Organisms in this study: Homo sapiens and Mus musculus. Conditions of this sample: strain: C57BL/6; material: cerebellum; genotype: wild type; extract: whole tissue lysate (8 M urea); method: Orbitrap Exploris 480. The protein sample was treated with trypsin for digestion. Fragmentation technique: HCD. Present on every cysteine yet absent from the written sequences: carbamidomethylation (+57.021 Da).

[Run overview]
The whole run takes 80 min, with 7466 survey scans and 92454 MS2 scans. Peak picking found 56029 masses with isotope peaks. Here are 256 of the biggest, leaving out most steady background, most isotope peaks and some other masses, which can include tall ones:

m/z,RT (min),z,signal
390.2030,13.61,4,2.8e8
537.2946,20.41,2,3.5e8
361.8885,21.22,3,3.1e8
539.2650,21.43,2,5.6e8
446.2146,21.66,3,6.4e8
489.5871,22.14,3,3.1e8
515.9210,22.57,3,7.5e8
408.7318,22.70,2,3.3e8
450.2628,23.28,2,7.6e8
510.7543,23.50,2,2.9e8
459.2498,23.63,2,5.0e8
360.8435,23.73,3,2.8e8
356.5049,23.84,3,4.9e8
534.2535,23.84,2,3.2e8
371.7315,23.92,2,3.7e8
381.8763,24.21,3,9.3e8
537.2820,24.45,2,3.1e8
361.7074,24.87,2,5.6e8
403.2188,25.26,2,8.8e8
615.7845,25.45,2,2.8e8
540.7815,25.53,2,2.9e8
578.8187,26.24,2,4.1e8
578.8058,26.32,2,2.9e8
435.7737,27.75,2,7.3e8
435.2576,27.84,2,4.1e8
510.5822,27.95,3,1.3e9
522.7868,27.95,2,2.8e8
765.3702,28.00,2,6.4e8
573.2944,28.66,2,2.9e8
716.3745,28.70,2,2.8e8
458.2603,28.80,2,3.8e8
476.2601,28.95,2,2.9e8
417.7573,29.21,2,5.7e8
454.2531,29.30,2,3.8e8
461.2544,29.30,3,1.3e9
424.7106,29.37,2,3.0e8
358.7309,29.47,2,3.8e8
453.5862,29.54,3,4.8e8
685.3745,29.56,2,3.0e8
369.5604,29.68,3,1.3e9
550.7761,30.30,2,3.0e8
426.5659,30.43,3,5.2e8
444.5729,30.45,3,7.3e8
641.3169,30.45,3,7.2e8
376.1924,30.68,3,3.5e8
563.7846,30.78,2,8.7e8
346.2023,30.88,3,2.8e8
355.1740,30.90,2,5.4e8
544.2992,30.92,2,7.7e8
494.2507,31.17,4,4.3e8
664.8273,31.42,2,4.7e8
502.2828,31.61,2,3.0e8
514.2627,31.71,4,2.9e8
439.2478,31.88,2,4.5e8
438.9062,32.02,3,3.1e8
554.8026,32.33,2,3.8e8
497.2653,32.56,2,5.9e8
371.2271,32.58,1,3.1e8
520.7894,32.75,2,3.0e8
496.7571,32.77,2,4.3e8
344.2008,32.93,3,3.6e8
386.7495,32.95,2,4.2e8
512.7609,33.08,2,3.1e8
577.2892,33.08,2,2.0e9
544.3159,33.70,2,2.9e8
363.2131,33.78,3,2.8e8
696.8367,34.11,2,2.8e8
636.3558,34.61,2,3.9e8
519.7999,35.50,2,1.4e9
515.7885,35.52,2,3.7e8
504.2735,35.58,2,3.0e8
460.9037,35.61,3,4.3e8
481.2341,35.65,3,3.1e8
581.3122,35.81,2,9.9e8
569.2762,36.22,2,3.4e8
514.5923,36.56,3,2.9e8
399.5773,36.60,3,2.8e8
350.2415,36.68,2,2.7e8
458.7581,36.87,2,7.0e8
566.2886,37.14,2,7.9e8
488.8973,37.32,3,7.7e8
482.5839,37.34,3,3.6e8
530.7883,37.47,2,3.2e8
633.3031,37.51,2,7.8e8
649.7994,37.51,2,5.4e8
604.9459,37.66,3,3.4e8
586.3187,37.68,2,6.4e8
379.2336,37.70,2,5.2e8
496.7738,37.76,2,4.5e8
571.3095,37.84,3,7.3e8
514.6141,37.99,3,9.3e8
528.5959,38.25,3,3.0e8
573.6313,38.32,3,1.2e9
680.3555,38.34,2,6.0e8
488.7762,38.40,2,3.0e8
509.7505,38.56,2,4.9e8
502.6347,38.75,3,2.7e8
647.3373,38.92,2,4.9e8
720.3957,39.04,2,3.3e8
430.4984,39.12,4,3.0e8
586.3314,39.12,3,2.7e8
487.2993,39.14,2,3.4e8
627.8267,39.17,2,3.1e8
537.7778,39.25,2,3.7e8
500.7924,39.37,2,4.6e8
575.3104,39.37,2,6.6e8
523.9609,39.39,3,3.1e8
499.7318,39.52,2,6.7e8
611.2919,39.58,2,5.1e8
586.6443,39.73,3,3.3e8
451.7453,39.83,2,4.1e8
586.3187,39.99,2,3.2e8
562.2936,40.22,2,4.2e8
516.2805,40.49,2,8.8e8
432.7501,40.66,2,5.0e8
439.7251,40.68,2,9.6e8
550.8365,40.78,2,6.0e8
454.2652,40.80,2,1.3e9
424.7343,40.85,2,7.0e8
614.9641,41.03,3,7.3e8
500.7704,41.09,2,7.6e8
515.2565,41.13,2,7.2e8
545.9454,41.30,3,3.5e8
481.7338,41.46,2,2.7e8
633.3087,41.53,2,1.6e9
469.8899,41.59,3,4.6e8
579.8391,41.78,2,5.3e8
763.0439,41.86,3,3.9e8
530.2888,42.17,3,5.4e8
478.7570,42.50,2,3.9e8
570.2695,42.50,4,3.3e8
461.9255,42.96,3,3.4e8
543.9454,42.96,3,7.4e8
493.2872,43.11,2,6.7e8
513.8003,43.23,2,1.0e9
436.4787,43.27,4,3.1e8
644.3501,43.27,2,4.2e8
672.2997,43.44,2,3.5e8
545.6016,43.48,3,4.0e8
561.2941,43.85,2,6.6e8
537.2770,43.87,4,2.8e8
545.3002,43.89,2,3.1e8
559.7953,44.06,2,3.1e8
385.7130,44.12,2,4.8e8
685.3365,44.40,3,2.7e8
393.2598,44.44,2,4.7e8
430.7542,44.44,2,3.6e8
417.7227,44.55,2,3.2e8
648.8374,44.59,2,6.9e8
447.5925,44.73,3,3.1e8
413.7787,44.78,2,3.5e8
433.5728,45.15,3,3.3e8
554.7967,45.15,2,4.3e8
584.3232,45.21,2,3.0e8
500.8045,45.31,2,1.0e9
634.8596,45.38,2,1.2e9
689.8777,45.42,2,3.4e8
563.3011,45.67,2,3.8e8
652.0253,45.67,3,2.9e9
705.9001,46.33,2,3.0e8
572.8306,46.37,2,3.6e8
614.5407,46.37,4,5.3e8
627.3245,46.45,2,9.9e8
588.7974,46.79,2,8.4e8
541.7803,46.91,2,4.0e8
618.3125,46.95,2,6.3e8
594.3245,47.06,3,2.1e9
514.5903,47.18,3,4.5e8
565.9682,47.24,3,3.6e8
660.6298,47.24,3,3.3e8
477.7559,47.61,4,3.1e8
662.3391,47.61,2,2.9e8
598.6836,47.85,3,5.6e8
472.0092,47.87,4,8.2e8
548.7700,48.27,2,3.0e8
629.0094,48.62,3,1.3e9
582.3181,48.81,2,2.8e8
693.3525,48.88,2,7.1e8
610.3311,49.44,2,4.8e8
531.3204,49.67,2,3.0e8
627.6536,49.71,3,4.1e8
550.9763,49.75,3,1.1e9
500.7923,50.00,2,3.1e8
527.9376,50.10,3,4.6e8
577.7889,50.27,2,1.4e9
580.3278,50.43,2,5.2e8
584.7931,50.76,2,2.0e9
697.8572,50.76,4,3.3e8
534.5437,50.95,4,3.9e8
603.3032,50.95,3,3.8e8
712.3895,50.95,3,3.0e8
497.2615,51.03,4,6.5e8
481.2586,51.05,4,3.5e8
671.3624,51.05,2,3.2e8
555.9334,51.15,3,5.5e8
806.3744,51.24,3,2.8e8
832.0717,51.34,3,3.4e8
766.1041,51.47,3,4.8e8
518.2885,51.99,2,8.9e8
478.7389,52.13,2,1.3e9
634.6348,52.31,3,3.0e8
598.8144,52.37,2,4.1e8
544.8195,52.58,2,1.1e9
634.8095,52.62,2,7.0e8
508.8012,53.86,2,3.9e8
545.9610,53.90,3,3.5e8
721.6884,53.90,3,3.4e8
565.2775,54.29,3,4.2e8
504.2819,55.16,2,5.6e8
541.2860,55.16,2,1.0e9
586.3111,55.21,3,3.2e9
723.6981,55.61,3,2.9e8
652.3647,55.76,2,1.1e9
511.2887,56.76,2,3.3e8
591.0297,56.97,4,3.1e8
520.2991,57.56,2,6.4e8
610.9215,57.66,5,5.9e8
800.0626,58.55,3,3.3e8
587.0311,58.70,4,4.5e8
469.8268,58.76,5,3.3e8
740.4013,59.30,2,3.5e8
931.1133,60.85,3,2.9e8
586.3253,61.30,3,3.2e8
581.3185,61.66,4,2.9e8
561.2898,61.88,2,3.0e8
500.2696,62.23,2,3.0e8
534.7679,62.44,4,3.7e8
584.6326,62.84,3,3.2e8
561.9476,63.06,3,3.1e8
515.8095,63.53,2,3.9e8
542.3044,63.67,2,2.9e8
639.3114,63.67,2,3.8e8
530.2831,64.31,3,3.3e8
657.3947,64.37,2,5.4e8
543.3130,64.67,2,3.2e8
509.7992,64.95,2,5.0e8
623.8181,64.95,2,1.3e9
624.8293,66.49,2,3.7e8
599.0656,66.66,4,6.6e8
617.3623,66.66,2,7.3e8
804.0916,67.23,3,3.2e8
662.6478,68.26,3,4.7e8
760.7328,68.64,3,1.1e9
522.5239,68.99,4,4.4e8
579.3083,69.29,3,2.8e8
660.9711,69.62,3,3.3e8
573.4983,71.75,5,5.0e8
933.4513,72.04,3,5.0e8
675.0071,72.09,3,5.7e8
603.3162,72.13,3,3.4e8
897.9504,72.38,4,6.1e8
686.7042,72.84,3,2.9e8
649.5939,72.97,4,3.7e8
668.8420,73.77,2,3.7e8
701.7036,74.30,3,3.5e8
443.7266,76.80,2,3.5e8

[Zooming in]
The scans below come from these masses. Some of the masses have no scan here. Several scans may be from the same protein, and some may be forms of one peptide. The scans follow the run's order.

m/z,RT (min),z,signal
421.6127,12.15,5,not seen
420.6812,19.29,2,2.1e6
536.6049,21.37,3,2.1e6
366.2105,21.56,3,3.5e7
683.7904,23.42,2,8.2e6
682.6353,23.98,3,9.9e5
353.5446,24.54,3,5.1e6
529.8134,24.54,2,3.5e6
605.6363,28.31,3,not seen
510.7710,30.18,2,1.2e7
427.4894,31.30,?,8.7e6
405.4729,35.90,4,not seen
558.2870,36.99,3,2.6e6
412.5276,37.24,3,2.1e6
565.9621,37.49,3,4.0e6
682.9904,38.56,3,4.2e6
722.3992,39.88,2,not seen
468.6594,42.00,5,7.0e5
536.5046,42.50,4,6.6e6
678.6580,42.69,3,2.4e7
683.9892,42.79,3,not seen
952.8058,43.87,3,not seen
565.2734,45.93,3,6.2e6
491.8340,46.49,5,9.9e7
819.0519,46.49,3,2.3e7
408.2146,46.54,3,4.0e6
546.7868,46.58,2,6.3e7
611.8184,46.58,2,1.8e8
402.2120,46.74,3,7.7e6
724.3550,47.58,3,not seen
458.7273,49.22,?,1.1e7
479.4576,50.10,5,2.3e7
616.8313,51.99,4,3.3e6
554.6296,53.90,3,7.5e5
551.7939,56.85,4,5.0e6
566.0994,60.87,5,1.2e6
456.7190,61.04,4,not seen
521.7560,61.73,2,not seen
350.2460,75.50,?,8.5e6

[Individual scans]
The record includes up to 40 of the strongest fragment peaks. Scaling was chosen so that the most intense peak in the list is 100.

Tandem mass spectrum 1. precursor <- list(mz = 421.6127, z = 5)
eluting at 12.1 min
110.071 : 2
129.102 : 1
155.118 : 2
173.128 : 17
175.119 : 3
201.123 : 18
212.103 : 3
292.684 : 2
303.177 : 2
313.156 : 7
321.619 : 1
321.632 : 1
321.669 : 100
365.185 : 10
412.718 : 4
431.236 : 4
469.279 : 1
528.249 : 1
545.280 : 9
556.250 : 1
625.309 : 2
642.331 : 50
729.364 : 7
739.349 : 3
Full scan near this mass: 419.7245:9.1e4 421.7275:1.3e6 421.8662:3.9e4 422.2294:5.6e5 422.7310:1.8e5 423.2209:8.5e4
Proposed sequence: DISWFSPNGEKLSPNQQR isolated at M+1
P(correct): 0.85
Protein: Neural cell adhesion molecule 1 (Ncam1, P13595)
Peak assignments: 175.119: y(1); 201.123: a(2); 212.103: int PN; 303.177: y(2); 313.156: y(5)-NH3^2+; 321.669: y(5)^2+; 365.185: y(6)^2+; 412.718: y(7)-H2O^2+; 431.236: y(3); 528.249: y(4)-NH3; 545.280: y(4); 625.309: y(5)-NH3; 642.331: y(5); 729.364: y(6)

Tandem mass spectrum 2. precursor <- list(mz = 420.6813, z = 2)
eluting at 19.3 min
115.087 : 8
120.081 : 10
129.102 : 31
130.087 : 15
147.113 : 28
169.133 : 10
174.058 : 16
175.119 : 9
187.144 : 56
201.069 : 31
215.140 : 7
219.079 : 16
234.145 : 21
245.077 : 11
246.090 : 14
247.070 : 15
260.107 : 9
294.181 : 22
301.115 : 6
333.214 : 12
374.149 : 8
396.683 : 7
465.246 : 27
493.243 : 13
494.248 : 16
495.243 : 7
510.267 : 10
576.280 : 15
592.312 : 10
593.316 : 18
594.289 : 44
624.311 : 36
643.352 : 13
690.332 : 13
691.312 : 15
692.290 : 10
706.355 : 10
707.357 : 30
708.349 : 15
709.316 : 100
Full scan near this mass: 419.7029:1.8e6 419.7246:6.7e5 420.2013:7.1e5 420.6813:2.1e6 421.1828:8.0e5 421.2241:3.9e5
Proposed sequence: MDEGNFK
P(correct): 0.99
Protein: Neural cell adhesion molecule 1 (Ncam1, P13595)
Peak assignments: 120.081: imm(F); 129.102: y(1)-H2O; 130.087: y(1)-NH3; 147.113: y(1); 219.079: a(2); 245.077: int DE; 294.181: y(2); 301.115: int EGN; 465.246: y(4); 576.280: y(5)-H2O; 594.289: y(5); 691.312: y(6)-H2O; 692.290: y(6)-NH3; 709.316: y(6)
Another precursor seems to contribute: MNVCVSK, 2+, precursor 419.20. Ions: 234.145: y(2); 246.090: b(2); 333.214: y(3); 493.243: y(4); 592.312: y(5); 706.355: y(6)

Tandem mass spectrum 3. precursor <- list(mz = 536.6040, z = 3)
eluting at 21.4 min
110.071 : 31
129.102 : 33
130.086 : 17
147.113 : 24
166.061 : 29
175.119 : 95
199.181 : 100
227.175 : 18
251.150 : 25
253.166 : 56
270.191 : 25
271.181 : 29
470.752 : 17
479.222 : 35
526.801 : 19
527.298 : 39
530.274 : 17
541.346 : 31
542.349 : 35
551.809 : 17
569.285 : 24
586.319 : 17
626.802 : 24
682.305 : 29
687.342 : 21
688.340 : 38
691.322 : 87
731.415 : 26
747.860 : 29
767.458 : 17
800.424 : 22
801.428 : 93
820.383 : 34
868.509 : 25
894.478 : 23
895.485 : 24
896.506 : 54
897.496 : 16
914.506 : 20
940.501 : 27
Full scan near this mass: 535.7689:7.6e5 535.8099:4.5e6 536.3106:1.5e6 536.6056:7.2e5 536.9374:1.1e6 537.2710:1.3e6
Proposed sequence: LIEDNEYTARQGAK
P(correct): 0.99
Protein: Tyrosine-protein kinase Yes (Yes1, Q04736) (or a close relative)
Peak assignments: 129.102: y(1)-H2O; 130.086: y(1)-NH3; 147.113: y(1); 199.181: a(2); 227.175: b(2); 569.285: y(10)^2+; 626.802: y(11)^2+; 691.322: y(12)^2+; 731.415: y(7); 747.860: y(13)^2+; 894.478: y(8); 895.485: y(8) isotope

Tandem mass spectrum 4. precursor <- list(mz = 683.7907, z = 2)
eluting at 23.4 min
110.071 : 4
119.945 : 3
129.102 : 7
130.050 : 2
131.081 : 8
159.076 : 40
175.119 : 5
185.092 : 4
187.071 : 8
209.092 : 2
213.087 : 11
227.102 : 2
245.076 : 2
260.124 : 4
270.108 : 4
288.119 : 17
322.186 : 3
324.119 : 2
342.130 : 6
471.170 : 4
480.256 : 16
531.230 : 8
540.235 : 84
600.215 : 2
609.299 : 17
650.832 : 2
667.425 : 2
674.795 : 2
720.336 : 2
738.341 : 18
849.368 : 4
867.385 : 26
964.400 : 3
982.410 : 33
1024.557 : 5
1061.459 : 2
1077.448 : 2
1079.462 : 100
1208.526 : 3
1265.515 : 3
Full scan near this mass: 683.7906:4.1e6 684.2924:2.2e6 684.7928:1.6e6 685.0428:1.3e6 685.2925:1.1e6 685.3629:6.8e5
Proposed sequence: TGEPDEEEGTFR
P(correct): 0.99
Protein: Phospholemman (Fxyd1, Q9Z239)
Peak assignments: 131.081: a(2); 159.076: b(2); 175.119: y(1); 185.092: int PD-CO; 187.071: int GE; 209.092: int EP-H2O; 213.087: int PD; 227.102: int EP; 245.076: int DE; 260.124: a(3); 270.108: b(3)-H2O; 288.119: b(3); 322.186: y(2); 324.119: int EPD-H2O; 342.130: int EPD; 471.170: int EPDE; 480.256: y(4); 531.230: y(9)-H2O^2+; 540.235: y(9)^2+; 600.215: int PDEEE; 609.299: y(5); 720.336: y(6)-H2O; 738.341: y(6); 849.368: y(7)-H2O; 867.385: y(7); 964.400: y(8)-H2O; 982.410: y(8); 1061.459: y(9)-H2O; 1079.462: y(9)

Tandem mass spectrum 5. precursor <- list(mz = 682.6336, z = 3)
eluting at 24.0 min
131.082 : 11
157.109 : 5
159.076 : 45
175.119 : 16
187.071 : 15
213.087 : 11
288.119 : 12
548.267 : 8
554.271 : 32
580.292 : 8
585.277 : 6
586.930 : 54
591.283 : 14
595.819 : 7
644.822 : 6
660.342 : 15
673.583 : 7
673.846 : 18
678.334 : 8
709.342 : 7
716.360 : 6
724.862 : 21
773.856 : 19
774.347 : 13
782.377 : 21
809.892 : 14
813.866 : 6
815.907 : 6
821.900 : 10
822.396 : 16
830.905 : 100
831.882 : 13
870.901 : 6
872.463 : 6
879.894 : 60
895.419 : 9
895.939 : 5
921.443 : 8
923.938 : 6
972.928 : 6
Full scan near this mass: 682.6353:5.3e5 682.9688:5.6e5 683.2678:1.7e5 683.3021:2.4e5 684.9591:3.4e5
Proposed sequence: TGEPDEEEGTFRSS[Phospho]IRR
P(correct): 0.40
Alternative assignments: TGEPDEEEGTFRS[Phospho]SIRR - 0.40; TGEPDEEEGT[Phospho]FRSSIRR - 0.15
Positional isomers that this scan does not fully resolve.
Protein: Phospholemman (Fxyd1, Q9Z239)
Peak assignments, taking the likeliest candidate: 131.082: a(2); 157.109: y(1)-H2O; 159.076: b(2); 175.119: y(1); 187.071: int GE; 213.087: int PD; 288.119: b(3); 580.292: y(9)^2+; 586.930: y(14)^3+; 595.819: y(10)-H3PO4^2+; 644.822: y(10)^2+; 660.342: y(11)-H3PO4^2+; 709.342: y(11)^2+; 724.862: y(12)-H3PO4^2+; 773.856: y(12)^2+; 782.377: y(13)-H3PO4^2+; 830.905: y(14)-H3PO4^2+; 870.901: y(14)-H2O^2+; 879.894: y(14)^2+; 895.419: y(15)-H3PO4^2+; 923.938: y(16)-H3PO4^2+; 972.928: y(16)^2+

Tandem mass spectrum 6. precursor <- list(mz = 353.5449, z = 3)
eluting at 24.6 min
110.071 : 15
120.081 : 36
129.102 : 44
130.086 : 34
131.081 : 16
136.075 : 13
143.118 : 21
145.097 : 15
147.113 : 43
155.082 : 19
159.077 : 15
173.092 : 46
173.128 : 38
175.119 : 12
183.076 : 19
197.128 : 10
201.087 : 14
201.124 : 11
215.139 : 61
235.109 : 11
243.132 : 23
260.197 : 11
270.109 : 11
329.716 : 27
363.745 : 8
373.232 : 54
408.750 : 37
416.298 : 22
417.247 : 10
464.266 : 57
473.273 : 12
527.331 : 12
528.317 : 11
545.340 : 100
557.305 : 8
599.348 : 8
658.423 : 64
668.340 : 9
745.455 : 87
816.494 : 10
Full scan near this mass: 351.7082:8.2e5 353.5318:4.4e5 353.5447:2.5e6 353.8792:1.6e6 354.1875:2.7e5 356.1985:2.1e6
Proposed sequence: LEASIERIK
P(correct): 0.99
Protein: Guanine nucleotide-binding protein G(I)/G(S)/G(O) subunit gamma-12 (Gng12, Q9DAS9)
Peak assignments: 129.102: y(1)-H2O; 130.086: y(1)-NH3; 131.081: int AS-CO; 147.113: y(1); 159.077: int AS; 173.092: int EA-CO; 173.128: int SI-CO; 183.076: int EA-H2O; 201.087: int EA; 201.124: int SI; 215.139: a(2); 243.132: b(2); 260.197: y(2); 329.716: y(5)^2+; 373.232: y(6)^2+; 408.750: y(7)^2+; 416.298: y(3); 464.266: y(8)-H2O^2+; 473.273: y(8)^2+; 527.331: y(4)-H2O; 528.317: y(4)-NH3; 545.340: y(4); 658.423: y(5); 745.455: y(6); 816.494: y(7)

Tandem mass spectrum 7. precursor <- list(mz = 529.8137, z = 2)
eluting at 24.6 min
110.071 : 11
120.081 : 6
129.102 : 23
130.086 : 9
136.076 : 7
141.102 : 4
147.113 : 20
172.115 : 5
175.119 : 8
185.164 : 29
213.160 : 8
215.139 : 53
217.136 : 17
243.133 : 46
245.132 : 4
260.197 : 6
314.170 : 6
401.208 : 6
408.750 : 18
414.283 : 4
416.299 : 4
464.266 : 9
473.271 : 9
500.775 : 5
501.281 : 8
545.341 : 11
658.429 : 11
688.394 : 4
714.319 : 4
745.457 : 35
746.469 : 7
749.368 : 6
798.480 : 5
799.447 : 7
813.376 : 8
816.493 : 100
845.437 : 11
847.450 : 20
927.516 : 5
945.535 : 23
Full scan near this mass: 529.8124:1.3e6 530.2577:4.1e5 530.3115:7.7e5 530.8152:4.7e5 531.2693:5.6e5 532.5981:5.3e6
The same neutral mass as scan 6, in a different charge state and at about the same time. The peaks in common include that scan's y(2), y(3), y(4), y(5), y(6), y(7), y(7)^2+ and y(8)^2+.
Proposed sequence: LEASIERIK
P(correct): 0.99
Protein: Guanine nucleotide-binding protein G(I)/G(S)/G(O) subunit gamma-12 (Gng12, Q9DAS9)
Peak assignments: 129.102: y(1)-H2O; 130.086: y(1)-NH3; 147.113: y(1); 215.139: a(2); 243.133: b(2); 260.197: y(2); 314.170: b(3); 401.208: b(4); 408.750: y(7)^2+; 416.299: y(3); 464.266: y(8)-H2O^2+; 473.271: y(8)^2+; 545.341: y(4); 658.429: y(5); 745.457: y(6); 798.480: y(7)-H2O; 816.493: y(7); 927.516: y(8)-H2O; 945.535: y(8)

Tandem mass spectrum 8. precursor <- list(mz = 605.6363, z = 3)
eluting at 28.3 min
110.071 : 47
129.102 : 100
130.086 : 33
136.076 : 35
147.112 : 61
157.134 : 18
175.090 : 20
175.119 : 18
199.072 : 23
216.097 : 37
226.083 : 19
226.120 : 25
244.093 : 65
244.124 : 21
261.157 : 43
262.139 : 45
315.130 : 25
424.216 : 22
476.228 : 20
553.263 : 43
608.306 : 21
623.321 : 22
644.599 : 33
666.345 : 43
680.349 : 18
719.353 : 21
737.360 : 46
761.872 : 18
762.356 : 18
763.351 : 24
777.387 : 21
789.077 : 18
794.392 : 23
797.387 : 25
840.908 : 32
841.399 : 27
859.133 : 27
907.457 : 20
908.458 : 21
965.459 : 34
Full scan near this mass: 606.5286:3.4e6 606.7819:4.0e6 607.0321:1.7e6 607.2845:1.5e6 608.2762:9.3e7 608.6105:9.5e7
Proposed sequence: LQHQTELGNQLEYNK
P(correct): 0.99
Protein: Serine/threonine-protein kinase TAO2 (Taok2, Q6ZQ29)
Peak assignments: 110.071: imm(H); 129.102: y(1)-H2O; 130.086: y(1)-NH3; 136.076: imm(Y); 147.112: y(1); 261.157: y(2); 424.216: y(3); 553.263: y(4); 608.306: b(5); 623.321: b(11)-NH3^2+; 666.345: y(5); 719.353: b(6)-H2O; 737.360: b(6); 777.387: y(6)-NH3; 794.392: y(6); 907.457: b(8); 908.458: y(7); 965.459: y(8)

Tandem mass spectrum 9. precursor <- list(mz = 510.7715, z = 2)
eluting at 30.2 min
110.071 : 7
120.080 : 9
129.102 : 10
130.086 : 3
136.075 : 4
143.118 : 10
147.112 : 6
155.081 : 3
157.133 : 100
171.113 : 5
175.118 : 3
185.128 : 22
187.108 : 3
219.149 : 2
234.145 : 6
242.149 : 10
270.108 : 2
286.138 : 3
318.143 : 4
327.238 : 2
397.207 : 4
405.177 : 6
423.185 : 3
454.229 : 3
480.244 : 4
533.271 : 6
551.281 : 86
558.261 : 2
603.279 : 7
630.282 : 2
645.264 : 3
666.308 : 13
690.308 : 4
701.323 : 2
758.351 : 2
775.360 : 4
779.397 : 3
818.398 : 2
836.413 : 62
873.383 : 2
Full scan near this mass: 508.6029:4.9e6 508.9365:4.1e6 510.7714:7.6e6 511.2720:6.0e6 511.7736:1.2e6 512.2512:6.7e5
Proposed sequence: AIGIDPGYSK
P(correct): 0.99
Protein: Small glutamine-rich tetratricopeptide repeat-containing protein alpha (Sgta, Q8BJU0)
Peak assignments: 129.102: y(1)-H2O; 130.086: y(1)-NH3; 136.075: imm(Y); 143.118: int IG-CO; 147.112: y(1); 155.081: int PG; 157.133: a(2); 171.113: int IG; 185.128: b(2); 234.145: y(2); 242.149: b(3); 270.108: int DPG; 286.138: int GID; 318.143: int PGY; 397.207: y(3); 405.177: int PGYS; 454.229: y(4); 533.271: y(5)-H2O; 551.281: y(5); 666.308: y(6); 779.397: y(7); 818.398: y(8)-H2O; 836.413: y(8)

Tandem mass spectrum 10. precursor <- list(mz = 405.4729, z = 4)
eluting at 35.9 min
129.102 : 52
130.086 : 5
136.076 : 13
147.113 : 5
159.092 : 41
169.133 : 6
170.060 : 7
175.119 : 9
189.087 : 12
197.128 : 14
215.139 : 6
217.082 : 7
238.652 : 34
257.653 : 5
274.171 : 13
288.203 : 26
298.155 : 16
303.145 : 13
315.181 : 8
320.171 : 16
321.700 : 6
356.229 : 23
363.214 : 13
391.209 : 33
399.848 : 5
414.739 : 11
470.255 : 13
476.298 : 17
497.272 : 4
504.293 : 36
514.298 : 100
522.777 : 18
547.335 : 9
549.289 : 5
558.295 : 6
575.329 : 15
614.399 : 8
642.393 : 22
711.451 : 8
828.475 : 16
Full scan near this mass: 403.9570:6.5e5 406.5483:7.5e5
Proposed sequence: YRALASEWKPEIR
P(correct): 0.99
Protein: Neural cell adhesion molecule 1 (Ncam1, P13595)
Peak assignments: 136.076: imm(Y); 159.092: imm(W); 175.119: y(1); 189.087: int SE-CO; 217.082: int SE; 257.653: y(4)^2+; 288.203: y(2); 303.145: b(2)-NH3; 315.181: int WK; 320.171: b(2); 321.700: y(5)^2+; 363.214: a(3); 391.209: b(3); 414.739: y(6)^2+; 470.255: y(7)-H2O^2+; 476.298: a(4); 497.272: y(4)-NH3; 504.293: b(4); 514.298: y(4); 522.777: y(8)^2+; 547.335: a(5); 549.289: y(9)-H2O^2+; 558.295: y(9)^2+; 575.329: b(5); 642.393: y(5); 828.475: y(6)

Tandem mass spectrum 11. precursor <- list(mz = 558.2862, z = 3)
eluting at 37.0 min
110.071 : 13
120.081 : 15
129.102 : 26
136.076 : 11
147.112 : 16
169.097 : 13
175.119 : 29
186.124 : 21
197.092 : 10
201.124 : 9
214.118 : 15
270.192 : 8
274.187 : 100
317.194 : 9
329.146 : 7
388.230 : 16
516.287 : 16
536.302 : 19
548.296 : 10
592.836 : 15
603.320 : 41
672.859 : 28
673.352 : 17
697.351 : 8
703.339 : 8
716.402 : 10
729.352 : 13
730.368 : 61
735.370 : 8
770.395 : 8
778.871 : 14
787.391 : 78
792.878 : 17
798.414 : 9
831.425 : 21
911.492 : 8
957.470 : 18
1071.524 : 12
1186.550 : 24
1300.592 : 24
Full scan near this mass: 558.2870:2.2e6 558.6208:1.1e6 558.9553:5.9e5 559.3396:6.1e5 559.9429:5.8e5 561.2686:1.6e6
Proposed sequence: VNDCILRVNEADVR
P(correct): 0.99
Protein: Disks large homolog 1 (Dlg1, Q811D0)
Peak assignments: 175.119: y(1); 186.124: a(2); 197.092: b(2)-NH3; 214.118: b(2); 270.192: int LR; 274.187: y(2); 329.146: b(3); 536.302: y(9)^2+; 592.836: y(10)^2+; 672.859: y(11)^2+; 703.339: y(6); 730.368: y(12)^2+; 778.871: y(13)-NH3^2+; 787.391: y(13)^2+

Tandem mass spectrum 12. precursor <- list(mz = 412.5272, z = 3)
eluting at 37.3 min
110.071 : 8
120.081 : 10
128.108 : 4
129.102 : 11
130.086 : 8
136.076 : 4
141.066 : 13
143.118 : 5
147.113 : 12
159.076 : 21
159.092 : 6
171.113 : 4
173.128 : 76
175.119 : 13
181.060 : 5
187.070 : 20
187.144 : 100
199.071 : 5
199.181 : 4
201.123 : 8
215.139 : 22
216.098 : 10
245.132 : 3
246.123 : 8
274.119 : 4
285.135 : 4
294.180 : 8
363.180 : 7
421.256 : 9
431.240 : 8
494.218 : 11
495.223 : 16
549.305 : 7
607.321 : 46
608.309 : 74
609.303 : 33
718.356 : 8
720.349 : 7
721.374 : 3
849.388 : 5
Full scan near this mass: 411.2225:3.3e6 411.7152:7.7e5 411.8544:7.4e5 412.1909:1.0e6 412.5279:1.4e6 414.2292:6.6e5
Proposed sequence: SLGEESW[Oxidation]HFK
P(correct): 0.75
Protein: Neural cell adhesion molecule 1 (Ncam1, P13595), if the peptide is right
Peak assignments: 110.071: imm(H); 120.081: imm(F); 129.102: y(1)-H2O; 130.086: y(1)-NH3; 147.113: y(1); 159.092: imm(W); 173.128: a(2); 201.123: b(2); 294.180: y(2); 431.240: y(3); 720.349: y(5); 849.388: y(6)

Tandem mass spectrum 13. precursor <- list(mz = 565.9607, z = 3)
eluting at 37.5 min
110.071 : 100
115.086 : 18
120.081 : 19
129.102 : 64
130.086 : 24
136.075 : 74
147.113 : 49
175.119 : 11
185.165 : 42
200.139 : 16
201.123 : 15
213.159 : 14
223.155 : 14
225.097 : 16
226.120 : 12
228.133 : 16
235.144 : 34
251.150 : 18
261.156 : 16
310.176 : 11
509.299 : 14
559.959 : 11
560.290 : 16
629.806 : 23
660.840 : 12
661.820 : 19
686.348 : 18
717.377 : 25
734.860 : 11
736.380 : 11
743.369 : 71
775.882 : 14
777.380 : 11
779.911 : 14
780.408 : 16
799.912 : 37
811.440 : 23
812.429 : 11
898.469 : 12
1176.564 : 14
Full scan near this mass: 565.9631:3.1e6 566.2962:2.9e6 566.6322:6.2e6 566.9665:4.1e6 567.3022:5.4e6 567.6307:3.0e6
Proposed sequence: HSLDQDLLREDLNK
P(correct): 0.90
Protein: Serine/threonine-protein kinase TAO2 (Taok2, Q6ZQ29)
Peak assignments: 110.071: imm(H); 129.102: y(1)-H2O; 130.086: y(1)-NH3; 147.113: y(1); 225.097: b(2); 261.156: y(2); 559.959: p-H2O^3+; 560.290: p-NH3^3+; 661.820: b(11)^2+; 736.380: y(12)^2+; 779.911: y(13)^2+; 780.408: y(13)^2+ isotope

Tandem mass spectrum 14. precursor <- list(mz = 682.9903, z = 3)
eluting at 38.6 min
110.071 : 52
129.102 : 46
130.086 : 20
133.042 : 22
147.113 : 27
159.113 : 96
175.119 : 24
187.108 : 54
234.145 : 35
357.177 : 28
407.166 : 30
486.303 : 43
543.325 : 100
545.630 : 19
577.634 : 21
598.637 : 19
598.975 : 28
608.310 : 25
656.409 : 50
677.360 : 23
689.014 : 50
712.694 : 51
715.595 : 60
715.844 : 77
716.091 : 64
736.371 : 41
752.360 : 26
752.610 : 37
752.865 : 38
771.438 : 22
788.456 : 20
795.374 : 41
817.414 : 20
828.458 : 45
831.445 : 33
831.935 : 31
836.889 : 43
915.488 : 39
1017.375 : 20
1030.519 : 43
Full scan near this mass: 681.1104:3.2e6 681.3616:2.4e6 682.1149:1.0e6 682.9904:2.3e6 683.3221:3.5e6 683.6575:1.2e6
Proposed sequence: SVSTPSDAGSQDSGDLGPLTR
P(correct): 0.99
Protein: Cytoplasmic dynein 1 intermediate chain 1 (Dync1i1, O88485)
Peak assignments: 159.113: a(2); 175.119: y(1); 187.108: b(2); 357.177: b(4)-H2O; 486.303: y(4); 543.325: y(5); 656.409: y(6); 771.438: y(7); 828.458: y(8); 836.889: y(17)^2+; 915.488: y(9); 1030.519: y(10)

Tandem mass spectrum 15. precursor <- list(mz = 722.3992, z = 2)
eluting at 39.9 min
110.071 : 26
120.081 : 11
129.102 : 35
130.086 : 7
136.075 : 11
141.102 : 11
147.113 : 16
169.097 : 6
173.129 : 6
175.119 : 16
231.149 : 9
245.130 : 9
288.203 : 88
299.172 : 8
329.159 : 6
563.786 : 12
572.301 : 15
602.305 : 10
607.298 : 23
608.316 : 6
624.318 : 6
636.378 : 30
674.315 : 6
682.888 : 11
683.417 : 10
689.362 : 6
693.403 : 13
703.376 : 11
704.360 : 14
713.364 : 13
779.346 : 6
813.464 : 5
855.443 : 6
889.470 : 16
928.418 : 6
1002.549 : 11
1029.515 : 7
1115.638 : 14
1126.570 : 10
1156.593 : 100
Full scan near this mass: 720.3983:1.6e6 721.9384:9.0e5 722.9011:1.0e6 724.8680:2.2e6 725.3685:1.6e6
Proposed sequence: GDRIISVNSVDLR
P(correct): 0.99
Protein: Disks large homolog 1 (Dlg1, Q811D0)
Peak assignments: 175.119: y(1); 288.203: y(2); 329.159: b(3); 572.301: y(5)-NH3; 636.378: y(11)^2+; 703.376: y(6); 889.470: y(8); 1002.549: y(9); 1115.638: y(10); 1156.593: b(11)

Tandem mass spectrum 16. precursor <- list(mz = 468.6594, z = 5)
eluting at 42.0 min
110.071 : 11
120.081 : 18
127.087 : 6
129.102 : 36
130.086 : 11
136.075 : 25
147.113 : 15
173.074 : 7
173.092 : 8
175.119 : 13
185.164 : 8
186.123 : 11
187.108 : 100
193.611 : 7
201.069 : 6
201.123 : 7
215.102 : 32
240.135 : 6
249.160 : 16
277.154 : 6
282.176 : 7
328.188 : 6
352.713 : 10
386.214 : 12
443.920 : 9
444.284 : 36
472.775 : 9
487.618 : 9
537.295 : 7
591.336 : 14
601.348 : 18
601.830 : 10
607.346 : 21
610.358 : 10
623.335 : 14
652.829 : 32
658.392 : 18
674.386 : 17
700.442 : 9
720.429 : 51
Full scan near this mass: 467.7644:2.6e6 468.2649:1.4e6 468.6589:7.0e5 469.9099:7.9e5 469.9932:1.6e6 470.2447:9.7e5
Proposed sequence: NVTHIDQALQEAHRVLKPGGR
P(correct): 0.90
Protein: 2-methoxy-6-polyprenyl-1,4-benzoquinol methylase, mitochondrial (Coq5, Q9CXI0)
Peak assignments: 110.071: imm(H); 175.119: y(1); 186.123: a(2); 193.611: y(4)^2+; 386.214: y(4); 487.618: y(13)^3+; 601.348: y(11)-H2O^2+; 610.358: y(11)^2+; 674.386: y(12)^2+
Another precursor seems to contribute: DVLYPSLK, 2+, precursor 467.76. Ions: 147.113: y(1); 215.102: b(2); 328.188: b(3); 444.284: y(4); 607.346: y(5); 720.429: y(6)

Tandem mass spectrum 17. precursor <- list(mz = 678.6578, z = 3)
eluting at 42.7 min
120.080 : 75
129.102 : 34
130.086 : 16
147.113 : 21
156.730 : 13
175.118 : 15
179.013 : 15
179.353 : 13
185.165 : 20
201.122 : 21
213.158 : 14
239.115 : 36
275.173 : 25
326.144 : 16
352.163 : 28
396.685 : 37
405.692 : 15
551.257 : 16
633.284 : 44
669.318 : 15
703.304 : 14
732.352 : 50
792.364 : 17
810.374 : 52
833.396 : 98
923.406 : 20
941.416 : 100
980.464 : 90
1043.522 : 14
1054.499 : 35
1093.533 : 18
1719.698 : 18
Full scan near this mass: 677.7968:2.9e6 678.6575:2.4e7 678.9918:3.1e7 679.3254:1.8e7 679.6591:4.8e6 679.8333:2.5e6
Proposed sequence: THSPQTSAMLFTVDNEAGK
P(correct): 0.99
Protein: Alanine--tRNA ligase, cytoplasmic (Aars1, Q8BGQ7)
Peak assignments: 120.080: imm(F); 129.102: y(1)-H2O; 130.086: y(1)-NH3; 147.113: y(1); 201.122: int TV; 239.115: b(2); 275.173: y(3); 326.144: b(3); 396.685: b(8)-H2O^2+; 405.692: b(8)^2+; 551.257: b(5); 633.284: y(6); 732.352: y(7); 792.364: b(8)-H2O; 810.374: b(8); 833.396: y(8); 923.406: b(9)-H2O; 941.416: b(9); 980.464: y(9); 1054.499: b(10)

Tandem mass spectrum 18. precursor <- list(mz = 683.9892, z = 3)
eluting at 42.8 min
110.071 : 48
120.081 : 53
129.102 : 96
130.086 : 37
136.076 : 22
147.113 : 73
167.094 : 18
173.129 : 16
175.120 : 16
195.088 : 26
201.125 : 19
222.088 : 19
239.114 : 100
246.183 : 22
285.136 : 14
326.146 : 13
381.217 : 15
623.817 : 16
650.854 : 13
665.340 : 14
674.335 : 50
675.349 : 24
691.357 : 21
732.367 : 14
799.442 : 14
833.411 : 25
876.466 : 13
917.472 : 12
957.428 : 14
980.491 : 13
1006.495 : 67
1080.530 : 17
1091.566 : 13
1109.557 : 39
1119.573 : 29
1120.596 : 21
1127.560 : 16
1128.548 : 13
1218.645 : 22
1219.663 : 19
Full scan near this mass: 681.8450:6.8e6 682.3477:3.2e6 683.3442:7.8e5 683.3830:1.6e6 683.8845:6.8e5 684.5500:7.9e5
Relative to scan 17, this peptide measures about 15.99 Da heavier. The peaks in common include scan 17's b(2), b(3), y(1), y(7) and y(8). Shifted by that mass: scan 17's b(9) to 957.428.
Proposed sequence: THSPQTSAM[Oxidation]LFTVDNEAGK
P(correct): 0.90
Protein: Alanine--tRNA ligase, cytoplasmic (Aars1, Q8BGQ7)
Peak assignments: 110.071: imm(H); 120.081: imm(F); 129.102: y(1)-H2O; 130.086: y(1)-NH3; 147.113: y(1); 239.114: b(2); 326.146: b(3); 732.367: y(7); 833.411: y(8); 957.428: b(9); 980.491: y(9)

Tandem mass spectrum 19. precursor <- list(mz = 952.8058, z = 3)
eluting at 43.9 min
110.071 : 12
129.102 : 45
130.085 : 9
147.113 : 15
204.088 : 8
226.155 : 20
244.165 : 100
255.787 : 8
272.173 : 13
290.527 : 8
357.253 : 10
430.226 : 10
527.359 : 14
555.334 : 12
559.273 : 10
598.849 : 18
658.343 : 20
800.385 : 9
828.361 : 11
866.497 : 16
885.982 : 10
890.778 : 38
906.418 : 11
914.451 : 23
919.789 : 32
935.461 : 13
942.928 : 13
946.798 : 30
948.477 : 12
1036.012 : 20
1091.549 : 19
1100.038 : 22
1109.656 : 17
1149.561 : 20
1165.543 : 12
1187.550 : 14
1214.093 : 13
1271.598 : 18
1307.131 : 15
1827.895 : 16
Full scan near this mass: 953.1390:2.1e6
Proposed sequence: VSKDEVQNEGTAAESDSPLKEDGLLPK
P(correct): 0.90
Protein: Cell cycle and apoptosis regulator protein 2 (Ccar2, Q8VDP4)
Peak assignments: 129.102: y(1)-H2O; 130.085: y(1)-NH3; 147.113: y(1); 226.155: y(2)-H2O; 244.165: y(2); 357.253: y(3); 430.226: b(4); 527.359: y(5); 555.334: y(10)^2+; 559.273: b(5); 598.849: y(11)^2+; 658.343: b(6); 890.778: y(25)^3+; 919.789: y(26)^3+; 946.798: p-H2O^3+; 1036.012: y(20)^2+; 1091.549: y(21)-NH3^2+; 1100.038: y(21)^2+; 1109.656: y(10); 1149.561: y(22)^2+; 1165.543: b(22)^2+; 1187.550: b(11); 1214.093: y(23)^2+; 1271.598: y(24)^2+; 1307.131: b(25)^2+

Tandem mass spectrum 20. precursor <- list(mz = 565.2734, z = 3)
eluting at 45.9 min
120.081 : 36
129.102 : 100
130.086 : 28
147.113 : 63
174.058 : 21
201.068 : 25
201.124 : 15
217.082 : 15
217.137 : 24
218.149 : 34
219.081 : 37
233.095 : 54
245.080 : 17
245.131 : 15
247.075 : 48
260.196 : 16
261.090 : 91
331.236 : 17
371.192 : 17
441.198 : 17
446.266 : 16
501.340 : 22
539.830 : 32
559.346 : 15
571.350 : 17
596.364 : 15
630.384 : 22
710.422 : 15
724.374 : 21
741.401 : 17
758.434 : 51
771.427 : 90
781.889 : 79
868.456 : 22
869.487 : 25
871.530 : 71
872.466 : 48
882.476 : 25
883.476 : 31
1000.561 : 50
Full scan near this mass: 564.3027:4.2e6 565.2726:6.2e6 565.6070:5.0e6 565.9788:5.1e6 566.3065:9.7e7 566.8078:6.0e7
Proposed sequence: MDEGNFKTPDIDLAK
P(correct): 0.99
Protein: Neural cell adhesion molecule 1 (Ncam1, P13595)
Peak assignments: 120.081: imm(F); 129.102: y(1)-H2O; 130.086: y(1)-NH3; 147.113: y(1); 201.124: y(2)-NH3; 218.149: y(2); 219.081: a(2); 247.075: b(2); 331.236: y(3); 441.198: int PDID; 446.266: y(4); 559.346: y(5); 724.374: y(13)^2+; 771.427: y(7); 781.889: y(14)^2+; 872.466: y(8); 1000.561: y(9)

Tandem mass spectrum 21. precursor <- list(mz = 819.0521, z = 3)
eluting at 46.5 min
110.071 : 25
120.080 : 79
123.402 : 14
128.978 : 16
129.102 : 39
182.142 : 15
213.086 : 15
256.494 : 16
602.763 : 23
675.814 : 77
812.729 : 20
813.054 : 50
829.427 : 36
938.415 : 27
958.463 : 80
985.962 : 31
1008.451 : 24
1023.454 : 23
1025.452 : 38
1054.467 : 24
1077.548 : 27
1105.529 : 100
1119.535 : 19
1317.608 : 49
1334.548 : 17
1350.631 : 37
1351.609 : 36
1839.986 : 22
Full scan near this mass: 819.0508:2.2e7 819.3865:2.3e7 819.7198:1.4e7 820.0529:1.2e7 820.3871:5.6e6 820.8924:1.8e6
Proposed sequence: LRFPAEDEFPDLSSHNNHMAK
P(correct): 0.80
Alternative assignments: LRFPAEDEFPDLSAHNNHM[Oxidation]AK - 0.10
Protein: Creatine kinase B-type (Ckb, Q04447), if the peptide is right
Peak assignments, taking the likeliest candidate: 110.071: imm(H); 120.080: imm(F); 129.102: y(1)-H2O; 213.086: int PD; 675.814: y(12)^2+; 813.054: p-H2O^3+; 829.427: b(7); 938.415: y(8); 958.463: b(8); 1025.452: y(9); 1105.529: b(9); 1317.608: b(11); 1350.631: y(12)

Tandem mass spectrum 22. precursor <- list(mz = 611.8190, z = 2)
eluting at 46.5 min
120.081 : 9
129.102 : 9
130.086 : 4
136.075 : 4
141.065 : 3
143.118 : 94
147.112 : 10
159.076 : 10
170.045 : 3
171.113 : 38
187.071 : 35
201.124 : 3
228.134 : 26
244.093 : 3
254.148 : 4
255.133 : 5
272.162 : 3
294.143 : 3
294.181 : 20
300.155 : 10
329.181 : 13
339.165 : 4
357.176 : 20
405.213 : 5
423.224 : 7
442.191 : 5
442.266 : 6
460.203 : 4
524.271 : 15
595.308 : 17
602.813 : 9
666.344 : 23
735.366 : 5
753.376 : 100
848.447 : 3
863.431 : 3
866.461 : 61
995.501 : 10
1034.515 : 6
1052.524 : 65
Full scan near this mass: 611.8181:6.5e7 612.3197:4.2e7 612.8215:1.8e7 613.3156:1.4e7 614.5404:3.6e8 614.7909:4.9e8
Proposed sequence: GLGEISAATEFK
P(correct): 0.99
Protein: Neural cell adhesion molecule 1 (Ncam1, P13595)
Peak assignments: 120.081: imm(F); 129.102: y(1)-H2O; 130.086: y(1)-NH3; 141.065: int SA-H2O; 143.118: a(2); 147.112: y(1); 159.076: int SA; 171.113: b(2); 187.071: int GE; 201.124: int IS; 228.134: b(3); 254.148: int ISA-H2O; 272.162: int ISA; 294.181: y(2); 300.155: int LGE; 329.181: a(4); 339.165: b(4)-H2O; 357.176: b(4); 405.213: y(3)-H2O; 423.224: y(3); 524.271: y(4); 595.308: y(5); 602.813: p-H2O^2+; 666.344: y(6); 735.366: y(7)-H2O; 753.376: y(7); 848.447: y(8)-H2O; 866.461: y(8); 995.501: y(9); 1034.515: y(10)-H2O; 1052.524: y(10)

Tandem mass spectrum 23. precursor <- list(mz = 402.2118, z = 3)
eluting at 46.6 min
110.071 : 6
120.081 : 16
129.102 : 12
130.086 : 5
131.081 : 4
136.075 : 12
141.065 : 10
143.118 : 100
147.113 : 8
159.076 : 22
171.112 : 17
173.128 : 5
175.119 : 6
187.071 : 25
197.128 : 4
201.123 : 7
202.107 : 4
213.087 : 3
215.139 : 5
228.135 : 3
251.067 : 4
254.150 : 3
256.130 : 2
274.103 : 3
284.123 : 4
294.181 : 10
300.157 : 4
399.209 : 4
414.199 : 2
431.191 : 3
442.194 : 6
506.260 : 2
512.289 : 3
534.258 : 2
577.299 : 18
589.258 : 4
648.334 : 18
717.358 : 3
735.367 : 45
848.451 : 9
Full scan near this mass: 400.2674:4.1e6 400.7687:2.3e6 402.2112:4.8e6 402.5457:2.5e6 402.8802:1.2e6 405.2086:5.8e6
Relative to scan 22, the neutral mass is about 18.01 Da lighter. The peaks in common include scan 22's b(2), b(3), y(1) and y(2). Shifted by that mass: scan 22's y(4) to 506.260, y(5) to 577.299, y(6) to 648.334, y(7) to 735.367, y(8) to 848.451.
Proposed sequence: GLGEISAAT[Dehydrated]EFK
P(correct): 0.65
Alternative assignments: GLGEISAATE[Dehydrated]FK - 0.25
Positional isomers that this scan does not fully resolve.
Protein: Neural cell adhesion molecule 1 (Ncam1, P13595)
Peak assignments, taking the likeliest candidate: 120.081: imm(F); 129.102: y(1)-H2O; 130.086: y(1)-NH3; 131.081: int SA-CO; 141.065: int SA-H2O; 143.118: a(2); 147.113: y(1); 159.076: int SA; 171.112: b(2); 173.128: int IS-CO; 187.071: int GE; 201.123: int IS; 213.087: int T[Dehydrated]E; 228.135: b(3); 284.123: int AT[Dehydrated]E; 294.181: y(2); 300.157: int LGE; 431.191: int AT[Dehydrated]EF; 506.260: y(4); 577.299: y(5); 648.334: y(6); 717.358: y(7)-H2O; 735.367: y(7); 848.451: y(8)

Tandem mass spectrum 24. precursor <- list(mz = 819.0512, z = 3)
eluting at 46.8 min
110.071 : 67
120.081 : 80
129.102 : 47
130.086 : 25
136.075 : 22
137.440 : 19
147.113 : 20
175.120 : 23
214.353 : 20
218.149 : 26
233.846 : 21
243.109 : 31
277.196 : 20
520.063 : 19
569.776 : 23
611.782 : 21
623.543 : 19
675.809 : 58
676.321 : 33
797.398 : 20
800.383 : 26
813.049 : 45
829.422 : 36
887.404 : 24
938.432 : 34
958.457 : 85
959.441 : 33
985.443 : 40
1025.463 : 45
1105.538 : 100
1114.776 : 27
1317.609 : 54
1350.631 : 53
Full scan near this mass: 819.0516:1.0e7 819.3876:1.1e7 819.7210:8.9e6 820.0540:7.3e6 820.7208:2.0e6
Proposed sequence: LRFPAEDEFPDLSSHNNHMAK
P(correct): 0.85
Protein: Creatine kinase B-type (Ckb, Q04447)
Peak assignments: 110.071: imm(H); 120.081: imm(F); 129.102: y(1)-H2O; 130.086: y(1)-NH3; 147.113: y(1); 218.149: y(2); 569.776: y(10)^2+; 675.809: y(12)^2+; 813.049: p-H2O^3+; 829.422: b(7); 938.432: y(8); 958.457: b(8); 985.443: b(17)^2+; 1025.463: y(9); 1105.538: b(9); 1317.609: b(11); 1350.631: y(12)

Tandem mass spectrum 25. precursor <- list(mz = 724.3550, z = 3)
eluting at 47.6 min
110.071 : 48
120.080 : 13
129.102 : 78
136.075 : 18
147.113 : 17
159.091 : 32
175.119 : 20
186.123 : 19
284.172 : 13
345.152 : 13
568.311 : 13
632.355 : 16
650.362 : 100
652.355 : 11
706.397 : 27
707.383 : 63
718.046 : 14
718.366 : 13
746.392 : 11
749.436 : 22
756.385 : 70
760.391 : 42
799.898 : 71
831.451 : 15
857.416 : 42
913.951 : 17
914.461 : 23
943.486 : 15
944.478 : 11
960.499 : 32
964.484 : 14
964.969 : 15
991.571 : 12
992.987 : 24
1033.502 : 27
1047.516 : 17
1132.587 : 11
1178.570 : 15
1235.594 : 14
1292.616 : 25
Proposed sequence: WGTLDSPGEAVEEPRPQFR
P(correct): 0.90
Protein: Anoctamin-8 (Ano8, Q6PB70)
Peak assignments: 120.080: imm(F); 159.091: imm(W); 175.119: y(1); 345.152: b(3); 756.385: y(13)^2+; 799.898: y(14)^2+; 857.416: y(15)^2+; 913.951: y(16)^2+; 964.484: y(17)^2+; 992.987: y(18)^2+

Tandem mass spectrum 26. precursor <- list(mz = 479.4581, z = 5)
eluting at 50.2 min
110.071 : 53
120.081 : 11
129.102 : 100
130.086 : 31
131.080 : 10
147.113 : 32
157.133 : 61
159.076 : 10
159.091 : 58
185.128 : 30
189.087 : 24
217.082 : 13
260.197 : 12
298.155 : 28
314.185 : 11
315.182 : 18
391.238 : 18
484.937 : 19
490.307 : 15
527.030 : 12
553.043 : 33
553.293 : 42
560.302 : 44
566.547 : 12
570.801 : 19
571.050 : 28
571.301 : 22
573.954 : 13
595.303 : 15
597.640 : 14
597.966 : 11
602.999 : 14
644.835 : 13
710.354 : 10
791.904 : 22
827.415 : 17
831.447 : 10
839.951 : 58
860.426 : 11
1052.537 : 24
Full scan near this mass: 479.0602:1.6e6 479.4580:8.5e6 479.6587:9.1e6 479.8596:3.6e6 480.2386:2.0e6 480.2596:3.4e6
Proposed sequence: LASEWKPEIRLPSGSDHVMLK
P(correct): 0.90
Protein: Neural cell adhesion molecule 1 (Ncam1, P13595)
Peak assignments: 110.071: imm(H); 129.102: y(1)-H2O; 130.086: y(1)-NH3; 131.080: int AS-CO; 147.113: y(1); 157.133: a(2); 159.076: int AS; 159.091: imm(W); 185.128: b(2); 189.087: int SE-CO; 217.082: int SE; 260.197: y(2); 314.185: y(5)^2+; 315.182: int WK; 391.238: y(3); 484.937: y(13)^3+; 490.307: y(4); 560.302: y(15)^3+; 602.999: y(16)^3+; 839.951: y(15)^2+

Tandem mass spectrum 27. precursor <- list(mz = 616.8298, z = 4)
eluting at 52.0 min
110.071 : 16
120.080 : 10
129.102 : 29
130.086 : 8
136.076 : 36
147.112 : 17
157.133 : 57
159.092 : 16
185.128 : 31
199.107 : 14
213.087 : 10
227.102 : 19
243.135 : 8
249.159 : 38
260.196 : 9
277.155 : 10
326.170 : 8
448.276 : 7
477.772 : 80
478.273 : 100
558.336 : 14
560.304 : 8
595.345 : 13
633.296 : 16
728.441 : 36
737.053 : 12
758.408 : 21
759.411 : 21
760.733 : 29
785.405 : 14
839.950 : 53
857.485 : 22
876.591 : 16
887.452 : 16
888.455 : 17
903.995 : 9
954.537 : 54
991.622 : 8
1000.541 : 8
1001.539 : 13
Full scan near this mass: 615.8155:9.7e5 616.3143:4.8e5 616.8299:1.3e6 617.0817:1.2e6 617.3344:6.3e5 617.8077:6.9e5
Against scan 26, this peptide measures about 71.04 Da heavier. The peaks in common include that scan's y(1), y(2), y(15)^2+ and y(15)^3+.
Proposed sequence: ALASEWKPEIRLPSGSDHVMLK
P(correct): 0.90
Protein: Neural cell adhesion molecule 1 (Ncam1, P13595)
Peak assignments: 110.071: imm(H); 129.102: y(1)-H2O; 130.086: y(1)-NH3; 147.112: y(1); 157.133: a(2); 159.092: imm(W); 185.128: b(2); 260.196: y(2); 560.304: y(15)^3+; 737.053: y(19)^3+; 760.733: y(20)^3+; 839.950: y(15)^2+; 903.995: y(16)^2+
Another precursor seems to contribute: LYPEGLAQLAR, 2+, precursor 615.84. Ions: 277.155: b(2); 558.336: y(5); 728.441: y(7); 857.485: y(8); 954.537: y(9)

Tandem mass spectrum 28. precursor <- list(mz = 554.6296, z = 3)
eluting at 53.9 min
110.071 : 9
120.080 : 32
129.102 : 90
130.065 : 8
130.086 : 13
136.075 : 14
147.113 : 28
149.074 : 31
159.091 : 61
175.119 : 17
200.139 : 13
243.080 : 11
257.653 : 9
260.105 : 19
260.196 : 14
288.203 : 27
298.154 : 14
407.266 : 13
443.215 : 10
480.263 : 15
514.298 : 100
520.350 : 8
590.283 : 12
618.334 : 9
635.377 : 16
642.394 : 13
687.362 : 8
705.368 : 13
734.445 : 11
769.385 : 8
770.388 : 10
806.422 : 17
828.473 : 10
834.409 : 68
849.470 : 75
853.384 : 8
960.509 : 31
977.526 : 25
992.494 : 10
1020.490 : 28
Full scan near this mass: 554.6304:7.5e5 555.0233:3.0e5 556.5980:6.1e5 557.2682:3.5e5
Relative to scan 10, the neutral mass is about 43.00 Da heavier. The peaks in common include that scan's y(1), y(2), y(4), y(4)^2+, y(5) and y(6). Shifted by that mass: that scan's b(5) to 618.334.
Proposed sequence: [Carbamyl]-YRALASEWKPEIR
P(correct): 0.75
Protein: Neural cell adhesion molecule 1 (Ncam1, P13595), if the peptide is right
Peak assignments: 136.075: imm(Y); 159.091: imm(W); 175.119: y(1); 257.653: y(4)^2+; 288.203: y(2); 514.298: y(4); 618.334: b(5); 642.394: y(5); 687.362: b(6)-H2O; 705.368: b(6); 828.473: y(6); 834.409: b(7); 992.494: a(8); 1020.490: b(8)

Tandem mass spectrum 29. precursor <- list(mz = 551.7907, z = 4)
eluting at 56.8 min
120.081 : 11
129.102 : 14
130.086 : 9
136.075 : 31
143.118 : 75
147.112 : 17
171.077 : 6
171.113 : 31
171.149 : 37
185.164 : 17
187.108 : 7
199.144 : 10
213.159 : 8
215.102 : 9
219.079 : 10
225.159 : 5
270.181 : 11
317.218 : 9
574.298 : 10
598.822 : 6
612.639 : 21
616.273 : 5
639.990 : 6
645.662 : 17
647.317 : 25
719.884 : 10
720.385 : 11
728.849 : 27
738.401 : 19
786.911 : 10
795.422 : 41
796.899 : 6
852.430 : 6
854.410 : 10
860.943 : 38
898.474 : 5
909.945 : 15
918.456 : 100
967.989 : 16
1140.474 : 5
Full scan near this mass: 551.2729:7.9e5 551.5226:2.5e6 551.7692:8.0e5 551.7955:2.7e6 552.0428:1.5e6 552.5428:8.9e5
Proposed sequence: GLVVDMNGFEEERRLAQLK
P(correct): 0.90
Protein: Alanine--tRNA ligase, cytoplasmic (Aars1, Q8BGQ7)
Peak assignments: 120.081: imm(F); 129.102: y(1)-H2O; 130.086: y(1)-NH3; 143.118: a(2); 147.112: y(1); 171.113: b(2); 171.149: int VV-CO; 185.164: int LV-CO; 187.108: int VD-CO; 199.144: int VV; 213.159: int LV; 215.102: int VD; 270.181: b(3); 574.298: y(14)^3+; 612.639: y(15)^3+; 645.662: y(16)^3+; 738.401: y(12)^2+; 786.911: y(13)-NH3^2+; 795.422: y(13)^2+; 852.430: y(14)-NH3^2+; 860.943: y(14)^2+; 909.945: y(15)-NH3^2+; 918.456: y(15)^2+; 967.989: y(16)^2+

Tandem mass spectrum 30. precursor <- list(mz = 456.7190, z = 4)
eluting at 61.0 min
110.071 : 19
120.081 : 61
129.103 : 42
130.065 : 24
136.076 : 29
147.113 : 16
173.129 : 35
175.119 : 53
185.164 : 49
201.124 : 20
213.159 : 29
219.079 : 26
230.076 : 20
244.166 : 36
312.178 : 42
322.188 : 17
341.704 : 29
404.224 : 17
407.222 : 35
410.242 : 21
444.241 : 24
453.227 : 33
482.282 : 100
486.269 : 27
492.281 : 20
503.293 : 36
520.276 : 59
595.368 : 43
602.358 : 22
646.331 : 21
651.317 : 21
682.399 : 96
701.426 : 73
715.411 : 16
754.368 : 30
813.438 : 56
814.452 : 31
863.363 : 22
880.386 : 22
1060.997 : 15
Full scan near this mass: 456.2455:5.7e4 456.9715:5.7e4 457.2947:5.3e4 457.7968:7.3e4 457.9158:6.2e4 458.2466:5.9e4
Proposed sequence: KYDLMNDMMSLGIHR
P(correct): 0.99
Protein: 2-methoxy-6-polyprenyl-1,4-benzoquinol methylase, mitochondrial (Coq5, Q9CXI0)
Peak assignments: 110.071: imm(H); 136.076: imm(Y); 173.129: int SL-CO; 175.119: y(1); 201.124: int SL; 219.079: int MS; 230.076: int ND; 312.178: y(2); 341.704: y(6)^2+; 407.222: y(7)^2+; 482.282: y(4); 492.281: a(4); 520.276: b(4); 595.368: y(5); 651.317: b(5); 682.399: y(6); 813.438: y(7); 863.363: b(7)-NH3; 880.386: b(7)

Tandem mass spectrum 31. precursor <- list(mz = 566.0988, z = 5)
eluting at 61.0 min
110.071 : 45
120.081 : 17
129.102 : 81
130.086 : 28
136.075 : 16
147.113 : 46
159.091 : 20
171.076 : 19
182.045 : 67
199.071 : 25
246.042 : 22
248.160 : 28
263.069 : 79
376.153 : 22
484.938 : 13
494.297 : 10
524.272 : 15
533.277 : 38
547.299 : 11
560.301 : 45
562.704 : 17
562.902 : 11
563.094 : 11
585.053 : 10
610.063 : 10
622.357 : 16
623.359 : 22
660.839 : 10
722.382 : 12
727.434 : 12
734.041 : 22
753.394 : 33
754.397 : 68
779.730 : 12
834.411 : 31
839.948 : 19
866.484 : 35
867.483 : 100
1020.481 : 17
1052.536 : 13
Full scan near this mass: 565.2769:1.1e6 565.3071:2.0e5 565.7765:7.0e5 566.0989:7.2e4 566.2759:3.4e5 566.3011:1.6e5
Proposed sequence: no peptide assigned

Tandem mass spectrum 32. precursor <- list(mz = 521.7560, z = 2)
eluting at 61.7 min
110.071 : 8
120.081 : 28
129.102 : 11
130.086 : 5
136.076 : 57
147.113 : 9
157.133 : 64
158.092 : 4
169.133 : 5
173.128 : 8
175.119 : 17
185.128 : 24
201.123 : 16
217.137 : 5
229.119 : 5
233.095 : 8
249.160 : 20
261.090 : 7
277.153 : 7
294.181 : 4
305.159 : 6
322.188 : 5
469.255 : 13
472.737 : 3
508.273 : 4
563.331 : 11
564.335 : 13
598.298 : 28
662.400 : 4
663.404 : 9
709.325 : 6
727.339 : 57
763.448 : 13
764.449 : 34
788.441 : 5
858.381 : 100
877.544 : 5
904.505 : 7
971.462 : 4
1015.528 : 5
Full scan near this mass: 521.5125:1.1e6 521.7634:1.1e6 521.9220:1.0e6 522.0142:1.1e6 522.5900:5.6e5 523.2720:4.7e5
Proposed sequence: ALMEEFFR
P(correct): 0.99
Protein: Dual specificity calcium/calmodulin-dependent 3',5'-cyclic nucleotide phosphodiesterase 1B (Pde1b, Q01065)
Peak assignments: 120.081: imm(F); 157.133: a(2); 158.092: y(1)-NH3; 175.119: y(1); 185.128: b(2); 233.095: int ME-CO; 261.090: int ME; 305.159: y(2)-NH3; 322.188: y(2); 469.255: y(3); 598.298: y(4); 709.325: y(5)-H2O; 727.339: y(5); 858.381: y(6); 971.462: y(7)

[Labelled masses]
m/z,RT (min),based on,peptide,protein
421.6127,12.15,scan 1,DISWFSPNGEKLSPNQQR isolated at M+1,Ncam1
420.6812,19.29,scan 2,MDEGNFK,Ncam1
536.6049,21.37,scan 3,LIEDNEYTARQGAK,Yes1 (or a close relative)
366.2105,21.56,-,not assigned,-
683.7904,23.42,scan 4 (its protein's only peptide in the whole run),TGEPDEEEGTFR,Fxyd1 (rests on one peptide)
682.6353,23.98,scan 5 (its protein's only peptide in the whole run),TGEPDEEEGTFRSS[Phospho]IRR (site uncertain),Fxyd1 (rests on one peptide)
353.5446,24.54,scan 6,LEASIERIK,Gng12
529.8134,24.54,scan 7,LEASIERIK,Gng12
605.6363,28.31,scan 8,LQHQTELGNQLEYNK,Taok2
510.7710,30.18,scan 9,AIGIDPGYSK,Sgta
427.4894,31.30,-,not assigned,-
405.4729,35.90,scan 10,YRALASEWKPEIR,Ncam1
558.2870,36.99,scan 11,VNDCILRVNEADVR,Dlg1
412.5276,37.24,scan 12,SLGEESW[Oxidation]HFK (uncertain),"Ncam1, if the peptide is right"
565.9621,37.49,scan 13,HSLDQDLLREDLNK,Taok2
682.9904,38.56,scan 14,SVSTPSDAGSQDSGDLGPLTR,Dync1i1
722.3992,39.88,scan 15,GDRIISVNSVDLR,Dlg1
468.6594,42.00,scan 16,NVTHIDQALQEAHRVLKPGGR,Coq5
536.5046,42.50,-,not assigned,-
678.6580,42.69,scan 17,THSPQTSAMLFTVDNEAGK,Aars1
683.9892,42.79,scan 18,THSPQTSAM[Oxidation]LFTVDNEAGK,Aars1
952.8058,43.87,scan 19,VSKDEVQNEGTAAESDSPLKEDGLLPK,Ccar2
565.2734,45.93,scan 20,MDEGNFKTPDIDLAK,Ncam1
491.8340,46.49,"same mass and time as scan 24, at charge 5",LRFPAEDEFPDLSSHNNHMAK,Ckb
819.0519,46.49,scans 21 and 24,LRFPAEDEFPDLSSHNNHMAK,Ckb
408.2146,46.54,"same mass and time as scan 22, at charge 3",GLGEISAATEFK,Ncam1
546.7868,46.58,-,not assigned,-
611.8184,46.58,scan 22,GLGEISAATEFK,Ncam1
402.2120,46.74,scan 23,GLGEISAAT[Dehydrated]EFK (site uncertain),Ncam1
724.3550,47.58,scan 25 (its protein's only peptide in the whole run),WGTLDSPGEAVEEPRPQFR,Ano8 (rests on one peptide)
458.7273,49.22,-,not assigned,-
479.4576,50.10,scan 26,LASEWKPEIRLPSGSDHVMLK,Ncam1
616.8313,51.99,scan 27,ALASEWKPEIRLPSGSDHVMLK,Ncam1
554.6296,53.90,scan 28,[Carbamyl]-YRALASEWKPEIR (uncertain),"Ncam1, if the peptide is right"
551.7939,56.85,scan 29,GLVVDMNGFEEERRLAQLK,Aars1
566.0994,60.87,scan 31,not assigned,-
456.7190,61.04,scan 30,KYDLMNDMMSLGIHR,Coq5
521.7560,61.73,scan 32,ALMEEFFR,Pde1b
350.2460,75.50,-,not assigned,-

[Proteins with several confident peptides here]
- Scans 1, 2, 10, 20, 22, 23, 26 and 27: 7 peptides of Neural cell adhesion molecule 1 (Ncam1, P13595). These scans cover residues 51-68, 584-595, 639-662 and 1023-1037 of its 1115 residues. Scans 12 and 28 may belong here too.
- Scans 4 and 5: 2 peptides of Phospholemman (Fxyd1, Q9Z239). These scans cover residues 70-86 of its 92 residues.
- Scans 8 and 13: 2 peptides of Serine/threonine-protein kinase TAO2 (Taok2, Q6ZQ29). These scans cover residues 662-675 and 715-729 of its 1240 residues.
- Scans 11 and 15: 2 peptides of Disks large homolog 1 (Dlg1, Q811D0). These scans cover residues 272-285 and 509-521 of its 905 residues.
- Scans 16 and 30: 2 peptides of 2-methoxy-6-polyprenyl-1,4-benzoquinol methylase, mitochondrial (Coq5, Q9CXI0). These scans cover residues 78-92 and 221-241 of its 327 residues.
- Scans 17, 18 and 29: 2 peptides of Alanine--tRNA ligase, cytoplasmic (Aars1, Q8BGQ7). These scans cover residues 433-451 and 880-898 of its 968 residues.